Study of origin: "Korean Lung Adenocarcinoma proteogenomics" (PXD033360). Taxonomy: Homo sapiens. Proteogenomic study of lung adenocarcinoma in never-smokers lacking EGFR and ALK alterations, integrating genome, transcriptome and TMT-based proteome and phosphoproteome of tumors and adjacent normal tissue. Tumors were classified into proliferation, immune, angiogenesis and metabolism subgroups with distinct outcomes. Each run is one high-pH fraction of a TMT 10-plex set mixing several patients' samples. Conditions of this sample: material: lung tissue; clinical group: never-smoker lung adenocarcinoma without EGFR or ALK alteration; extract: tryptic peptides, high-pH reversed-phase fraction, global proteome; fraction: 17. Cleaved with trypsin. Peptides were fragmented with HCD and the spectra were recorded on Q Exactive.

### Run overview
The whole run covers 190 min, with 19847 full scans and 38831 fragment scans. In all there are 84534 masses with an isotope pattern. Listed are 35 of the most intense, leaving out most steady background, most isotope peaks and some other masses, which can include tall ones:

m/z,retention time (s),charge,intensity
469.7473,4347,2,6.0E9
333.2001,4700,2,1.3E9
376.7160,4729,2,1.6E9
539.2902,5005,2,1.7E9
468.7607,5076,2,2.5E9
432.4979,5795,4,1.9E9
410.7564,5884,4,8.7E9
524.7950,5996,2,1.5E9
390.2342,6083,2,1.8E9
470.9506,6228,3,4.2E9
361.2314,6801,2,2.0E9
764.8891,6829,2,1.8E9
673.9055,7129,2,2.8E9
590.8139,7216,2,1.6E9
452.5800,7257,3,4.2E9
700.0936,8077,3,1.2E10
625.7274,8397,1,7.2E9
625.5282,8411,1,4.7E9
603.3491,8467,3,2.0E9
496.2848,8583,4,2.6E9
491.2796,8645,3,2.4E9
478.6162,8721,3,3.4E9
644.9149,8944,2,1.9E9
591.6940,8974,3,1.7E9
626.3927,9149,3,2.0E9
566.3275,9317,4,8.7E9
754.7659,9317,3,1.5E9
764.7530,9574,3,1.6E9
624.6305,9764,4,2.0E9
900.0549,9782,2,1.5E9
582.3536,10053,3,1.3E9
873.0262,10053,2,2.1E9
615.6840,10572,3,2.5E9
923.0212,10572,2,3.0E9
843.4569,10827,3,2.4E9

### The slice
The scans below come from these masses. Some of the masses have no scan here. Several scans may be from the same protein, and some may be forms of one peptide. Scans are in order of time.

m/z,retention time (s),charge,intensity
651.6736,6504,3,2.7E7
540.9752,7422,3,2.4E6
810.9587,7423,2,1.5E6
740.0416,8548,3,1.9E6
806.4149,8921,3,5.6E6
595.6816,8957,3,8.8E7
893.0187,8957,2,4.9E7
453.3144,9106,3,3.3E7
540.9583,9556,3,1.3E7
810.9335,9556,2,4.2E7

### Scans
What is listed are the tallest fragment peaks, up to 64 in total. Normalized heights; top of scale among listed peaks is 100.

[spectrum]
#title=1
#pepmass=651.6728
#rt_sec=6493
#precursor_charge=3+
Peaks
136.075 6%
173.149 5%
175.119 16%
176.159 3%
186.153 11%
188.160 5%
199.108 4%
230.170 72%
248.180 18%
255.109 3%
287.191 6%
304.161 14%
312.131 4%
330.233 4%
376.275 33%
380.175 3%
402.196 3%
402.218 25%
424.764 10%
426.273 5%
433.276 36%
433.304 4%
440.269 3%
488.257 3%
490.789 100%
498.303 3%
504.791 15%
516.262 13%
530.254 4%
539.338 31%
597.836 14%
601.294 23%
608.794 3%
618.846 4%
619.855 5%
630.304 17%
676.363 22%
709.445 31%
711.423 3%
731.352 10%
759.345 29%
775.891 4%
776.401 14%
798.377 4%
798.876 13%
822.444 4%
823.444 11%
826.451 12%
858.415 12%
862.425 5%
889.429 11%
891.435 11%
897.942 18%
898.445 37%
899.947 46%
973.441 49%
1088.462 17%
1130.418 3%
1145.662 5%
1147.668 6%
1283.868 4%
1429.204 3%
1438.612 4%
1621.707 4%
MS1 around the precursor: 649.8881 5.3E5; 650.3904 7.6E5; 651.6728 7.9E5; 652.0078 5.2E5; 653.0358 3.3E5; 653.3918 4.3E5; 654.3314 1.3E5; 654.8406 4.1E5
Ions assigned:
y1: 376.275
y2: 539.338
y4: 709.445
y5++: 433.276
y6++: 490.789
y8++: 597.836
y11++: 776.401
b1: 287.191
b2: 402.218
b3: 516.262
b4: 630.304
b5: 759.345
b6: 858.415
b7: 973.441
b8: 1088.462
y5-NH3++: 424.764
a5: 731.352
immonium Y: 136.075
whole tag: 230.170
Shortlist:
- (tmt)-GDNNEVDDRGLYK(tmt) (near certain)

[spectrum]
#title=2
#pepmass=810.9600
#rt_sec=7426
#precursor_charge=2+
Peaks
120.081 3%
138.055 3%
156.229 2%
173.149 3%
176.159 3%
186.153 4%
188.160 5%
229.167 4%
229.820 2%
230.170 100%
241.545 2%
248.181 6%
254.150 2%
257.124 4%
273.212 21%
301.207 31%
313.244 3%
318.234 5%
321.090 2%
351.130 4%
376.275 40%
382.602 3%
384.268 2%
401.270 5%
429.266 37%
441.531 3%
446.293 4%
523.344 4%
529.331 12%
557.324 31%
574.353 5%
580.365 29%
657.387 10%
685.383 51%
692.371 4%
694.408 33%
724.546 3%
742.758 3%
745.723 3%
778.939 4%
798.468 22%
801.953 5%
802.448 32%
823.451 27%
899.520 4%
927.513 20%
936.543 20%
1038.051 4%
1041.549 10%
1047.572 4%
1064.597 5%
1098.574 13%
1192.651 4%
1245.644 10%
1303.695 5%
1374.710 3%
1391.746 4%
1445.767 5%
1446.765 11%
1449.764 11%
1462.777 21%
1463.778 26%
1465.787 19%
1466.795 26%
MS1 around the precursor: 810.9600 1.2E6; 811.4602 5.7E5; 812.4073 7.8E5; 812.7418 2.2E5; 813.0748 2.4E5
Ions assigned:
y1: 376.275
y2: 523.344
y3: 580.365
y4: 694.408
y5: 823.451
y6: 936.543
y7: 1064.597
y8: 1192.651
b1: 301.207
b2: 429.266
b3: 557.324
b4: 685.383
b5: 798.468
b6: 927.513
b7: 1041.549
b8: 1098.574
b9: 1245.644
y7-NH3: 1047.572
y9-NH3: 1303.695
a1: 273.212
a2: 401.270
a3: 529.331
a4: 657.387
a6: 899.520
precursor-H2O++: 801.953
precursor-NH3++: 802.448
int QQ: 257.124
immonium F: 120.081
whole tag: 230.170
Shortlist:
- (tmt)-AQQQLENGFK(tmt) (near certain)

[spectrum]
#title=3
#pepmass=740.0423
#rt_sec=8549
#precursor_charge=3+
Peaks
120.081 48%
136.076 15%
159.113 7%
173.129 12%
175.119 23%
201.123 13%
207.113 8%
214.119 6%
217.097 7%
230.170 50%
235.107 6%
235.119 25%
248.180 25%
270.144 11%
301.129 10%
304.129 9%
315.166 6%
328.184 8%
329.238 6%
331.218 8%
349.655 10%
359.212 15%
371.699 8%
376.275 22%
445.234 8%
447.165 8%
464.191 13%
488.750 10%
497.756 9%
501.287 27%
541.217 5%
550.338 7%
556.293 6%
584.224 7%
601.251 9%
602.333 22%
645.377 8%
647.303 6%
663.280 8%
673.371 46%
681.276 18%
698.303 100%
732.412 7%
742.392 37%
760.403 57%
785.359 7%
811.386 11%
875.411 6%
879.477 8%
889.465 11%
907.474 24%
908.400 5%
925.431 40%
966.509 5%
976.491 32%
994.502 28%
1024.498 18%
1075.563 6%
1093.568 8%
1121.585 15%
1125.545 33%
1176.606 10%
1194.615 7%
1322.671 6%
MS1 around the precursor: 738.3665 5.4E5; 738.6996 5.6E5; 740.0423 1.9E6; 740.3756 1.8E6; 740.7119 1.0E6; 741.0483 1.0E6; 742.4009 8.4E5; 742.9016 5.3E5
Ions assigned:
y1: 175.119
y3: 464.191
y4: 601.251
y4++: 301.129
y5: 698.303
y5++: 349.655
y6: 811.386
y7: 925.431
y8: 1024.498
y9: 1125.545
b1: 329.238
b3: 501.287
b4: 602.333
b5: 673.371
b6: 760.403
b7: 907.474
b8: 994.502
b9: 1093.568
b10: 1194.615
y3-NH3: 447.165
y4-NH3: 584.224
y5-NH3: 681.276
y7-NH3: 908.400
b6-H2O: 742.392
b7-H2O: 889.465
b8-H2O: 976.491
b9-H2O: 1075.563
b10-H2O: 1176.606
a5: 645.377
a6: 732.412
a7: 879.477
a8: 966.509
int VT-CO: 173.129
int VT: 201.123
int SF-CO: 207.113
int VN: 214.119
int SF-H2O: 217.097
int SF: 235.107
int PH: 235.119
int TVN: 315.166
immonium F: 120.081
whole tag: 230.170
Shortlist:
- (tmt)-VGDTASFSVTVNIPHC(cam)ER (near certain)

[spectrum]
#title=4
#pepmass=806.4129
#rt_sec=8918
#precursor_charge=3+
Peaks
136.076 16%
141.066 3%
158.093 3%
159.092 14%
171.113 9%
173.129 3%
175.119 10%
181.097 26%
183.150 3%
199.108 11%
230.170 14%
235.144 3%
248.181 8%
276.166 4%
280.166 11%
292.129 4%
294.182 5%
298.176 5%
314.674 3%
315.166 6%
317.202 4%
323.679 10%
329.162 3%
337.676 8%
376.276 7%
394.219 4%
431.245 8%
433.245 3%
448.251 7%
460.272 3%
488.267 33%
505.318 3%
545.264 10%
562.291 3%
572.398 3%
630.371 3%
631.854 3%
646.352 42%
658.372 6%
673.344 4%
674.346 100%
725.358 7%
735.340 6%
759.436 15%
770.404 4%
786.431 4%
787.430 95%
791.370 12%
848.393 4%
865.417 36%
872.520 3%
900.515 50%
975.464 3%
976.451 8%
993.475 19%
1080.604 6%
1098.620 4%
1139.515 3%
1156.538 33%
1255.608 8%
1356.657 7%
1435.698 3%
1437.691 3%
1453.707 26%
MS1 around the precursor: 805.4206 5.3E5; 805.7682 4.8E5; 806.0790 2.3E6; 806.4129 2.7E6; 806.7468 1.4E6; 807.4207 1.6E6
Ions assigned:
y1: 175.119
y2: 276.166
y4: 448.251
y5: 562.291
y6: 725.358
b1: 317.202
b2: 431.245
b3: 488.267
b4: 674.346
b5: 787.430
b6: 900.515
b8: 1098.620
y1-NH3: 158.093
y5-NH3: 545.264
y8-CH4SO: 865.417
y9-CH4SO: 993.475
y10-CH4SO: 1156.538
y11-CH4SO: 1255.608
y12-CH4SO: 1356.657
y13-CH4SO: 1453.707
b5-NH3: 770.404
b8-H2O: 1080.604
a3: 460.272
a4: 646.352
a5: 759.436
a6: 872.520
int PT-CO: 171.113
int PT-H2O: 181.097
int PT: 199.108
int PTV-H2O: 280.166
int YQ: 292.129
int PTV: 298.176
immonium Y: 136.076
immonium W: 159.092
whole tag: 230.170
Shortlist:
- (tmt)-SNGWILPTVYQGM(ox)YNATTR (very likely)

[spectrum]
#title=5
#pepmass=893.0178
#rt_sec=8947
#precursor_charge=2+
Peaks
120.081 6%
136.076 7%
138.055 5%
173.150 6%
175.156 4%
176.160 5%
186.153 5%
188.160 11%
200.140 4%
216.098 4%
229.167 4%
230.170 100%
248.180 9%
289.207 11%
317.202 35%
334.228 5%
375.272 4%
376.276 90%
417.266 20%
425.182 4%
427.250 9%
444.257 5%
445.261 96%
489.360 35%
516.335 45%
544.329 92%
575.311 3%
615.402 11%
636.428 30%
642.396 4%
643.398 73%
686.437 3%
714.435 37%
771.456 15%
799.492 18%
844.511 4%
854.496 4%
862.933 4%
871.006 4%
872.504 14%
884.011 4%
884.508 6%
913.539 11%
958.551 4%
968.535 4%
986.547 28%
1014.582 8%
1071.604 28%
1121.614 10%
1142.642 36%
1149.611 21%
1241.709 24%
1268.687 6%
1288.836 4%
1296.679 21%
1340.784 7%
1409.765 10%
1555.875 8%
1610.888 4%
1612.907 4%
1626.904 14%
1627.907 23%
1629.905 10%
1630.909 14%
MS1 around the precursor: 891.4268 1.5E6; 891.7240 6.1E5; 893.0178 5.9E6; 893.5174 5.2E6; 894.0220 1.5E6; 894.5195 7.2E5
Ions assigned:
y1: 376.276
y2: 489.360
y3: 636.428
y4: 799.492
y5: 913.539
y6: 1014.582
y7: 1071.604
y8: 1142.642
y9: 1241.709
y10: 1340.784
b1: 317.202
b2: 445.261
b3: 544.329
b4: 643.398
b5: 714.435
b6: 771.456
b7: 872.504
b8: 986.547
b9: 1149.611
b10: 1296.679
b11: 1409.765
b2-H2O: 427.250
b7-H2O: 854.496
b8-H2O: 968.535
a1: 289.207
a2: 417.266
a3: 516.335
a4: 615.402
a5: 686.437
a7: 844.511
a8: 958.551
a9: 1121.614
a10: 1268.687
precursor-H2O++: 884.011
precursor-NH3++: 884.508
int TN: 216.098
int NYF: 425.182
immonium F: 120.081
immonium Y: 136.076
whole tag: 230.170
Shortlist:
- (tmt)-SQVVAGTNYFIK(tmt) (near certain)

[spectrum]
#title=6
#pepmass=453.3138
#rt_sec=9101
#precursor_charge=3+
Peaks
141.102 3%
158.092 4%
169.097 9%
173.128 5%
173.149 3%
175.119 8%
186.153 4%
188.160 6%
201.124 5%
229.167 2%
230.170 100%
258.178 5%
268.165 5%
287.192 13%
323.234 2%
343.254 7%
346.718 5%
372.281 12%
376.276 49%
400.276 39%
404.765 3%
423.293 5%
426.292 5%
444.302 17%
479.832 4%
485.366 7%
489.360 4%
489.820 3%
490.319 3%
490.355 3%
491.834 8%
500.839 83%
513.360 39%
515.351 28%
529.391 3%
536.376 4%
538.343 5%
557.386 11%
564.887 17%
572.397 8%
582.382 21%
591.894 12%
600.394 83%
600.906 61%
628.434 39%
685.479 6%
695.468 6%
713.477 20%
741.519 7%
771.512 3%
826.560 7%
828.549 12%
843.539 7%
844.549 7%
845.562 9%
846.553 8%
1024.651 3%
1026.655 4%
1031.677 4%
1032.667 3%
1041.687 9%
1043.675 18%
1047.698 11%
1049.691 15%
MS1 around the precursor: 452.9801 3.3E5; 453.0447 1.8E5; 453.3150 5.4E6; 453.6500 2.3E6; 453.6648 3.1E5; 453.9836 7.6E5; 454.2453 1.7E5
Ions assigned:
y1: 376.276
y3++: 323.234
y5++: 423.293
y6++: 479.832
y7++: 536.376
b1: 287.192
b2: 400.276
b3: 513.360
b4: 600.394
b5: 713.477
b6: 826.560
b7++: 491.834
y2-NH3: 515.351
y2-NH3++: 258.178
y3-NH3: 628.434
y4-NH3: 741.519
y5-NH3: 828.549
b4-H2O: 582.382
b5-H2O: 695.468
a2: 372.281
a3: 485.366
a4: 572.397
a5: 685.479
int LS-CO: 173.128
int LS: 201.124
whole tag: 230.170
Shortlist:
- (tmt)-GLLSILRK(tmt) (near certain)

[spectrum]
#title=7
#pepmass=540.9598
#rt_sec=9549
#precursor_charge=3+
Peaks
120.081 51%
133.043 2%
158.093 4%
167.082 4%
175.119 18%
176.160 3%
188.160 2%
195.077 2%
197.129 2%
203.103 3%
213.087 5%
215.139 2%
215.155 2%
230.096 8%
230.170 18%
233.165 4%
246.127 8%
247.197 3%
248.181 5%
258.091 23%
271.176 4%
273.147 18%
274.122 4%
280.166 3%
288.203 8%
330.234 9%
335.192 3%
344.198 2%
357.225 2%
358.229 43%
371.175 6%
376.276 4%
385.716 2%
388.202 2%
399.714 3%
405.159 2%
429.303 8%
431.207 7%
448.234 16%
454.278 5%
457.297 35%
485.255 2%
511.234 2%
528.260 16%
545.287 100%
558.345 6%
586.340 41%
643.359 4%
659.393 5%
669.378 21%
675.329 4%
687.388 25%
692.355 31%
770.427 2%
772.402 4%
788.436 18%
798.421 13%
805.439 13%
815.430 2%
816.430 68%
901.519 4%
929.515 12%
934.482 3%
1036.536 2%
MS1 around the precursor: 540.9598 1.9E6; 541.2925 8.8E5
Ions assigned:
y1: 175.119
y2: 288.203
y3: 448.234
y4: 545.287
y4++: 273.147
y5: 692.355
y6: 805.439
y7: 934.482
b1: 358.229
b2: 457.297
b3: 586.340
b4: 687.388
b5: 816.430
b6: 929.515
y1-NH3: 158.093
y2-NH3: 271.176
y3-NH3: 431.207
y4-NH3: 528.260
y5-NH3: 675.329
b4-H2O: 669.378
b5-H2O: 798.421
a1: 330.234
a2: 429.303
a3: 558.345
a4: 659.393
a5: 788.436
a6: 901.519
int PC(cam)-CO: 230.096
int C(cam)L-CO: 246.127
int PC(cam): 258.091
int C(cam)L: 274.122
int PC(cam)L: 371.175
int FPC(cam): 405.159
immonium F: 120.081
immonium C(cam): 133.043
whole tag: 230.170
Shortlist:
- (tmt)-QVETELFPC(cam)LR (near certain)

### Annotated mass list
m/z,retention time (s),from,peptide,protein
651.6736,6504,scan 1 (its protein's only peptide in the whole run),(tmt)-GDNNEVDDRGLYK(tmt),SEC11C (rests on one peptide)
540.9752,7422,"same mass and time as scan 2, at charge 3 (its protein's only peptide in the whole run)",(tmt)-AQQQLENGFK(tmt),TRIP10 (rests on one peptide)
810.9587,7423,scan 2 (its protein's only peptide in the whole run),(tmt)-AQQQLENGFK(tmt),TRIP10 (rests on one peptide)
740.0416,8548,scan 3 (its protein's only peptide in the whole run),(tmt)-VGDTASFSVTVNIPHC(cam)ER,ITGB6 (rests on one peptide)
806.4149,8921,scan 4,(tmt)-SNGWILPTVYQGM(ox)YNATTR,AKR7A2
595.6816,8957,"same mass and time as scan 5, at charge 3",(tmt)-SQVVAGTNYFIK(tmt),CSTB
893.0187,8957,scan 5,(tmt)-SQVVAGTNYFIK(tmt),CSTB
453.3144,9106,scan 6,(tmt)-GLLSILRK(tmt),ARL3
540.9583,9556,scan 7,(tmt)-QVETELFPC(cam)LR,AKR7A2 (or a close relative)
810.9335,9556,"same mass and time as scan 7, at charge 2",(tmt)-QVETELFPC(cam)LR,AKR7A2 (or a close relative)

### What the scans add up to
- Scans 4 and 7: 2 peptides of Aflatoxin B1 aldehyde reductase member 2 (AKR7A2, O43488). These scans cover residues 187-216 of its 359 residues. 1 of the peptides could also come from a close relative.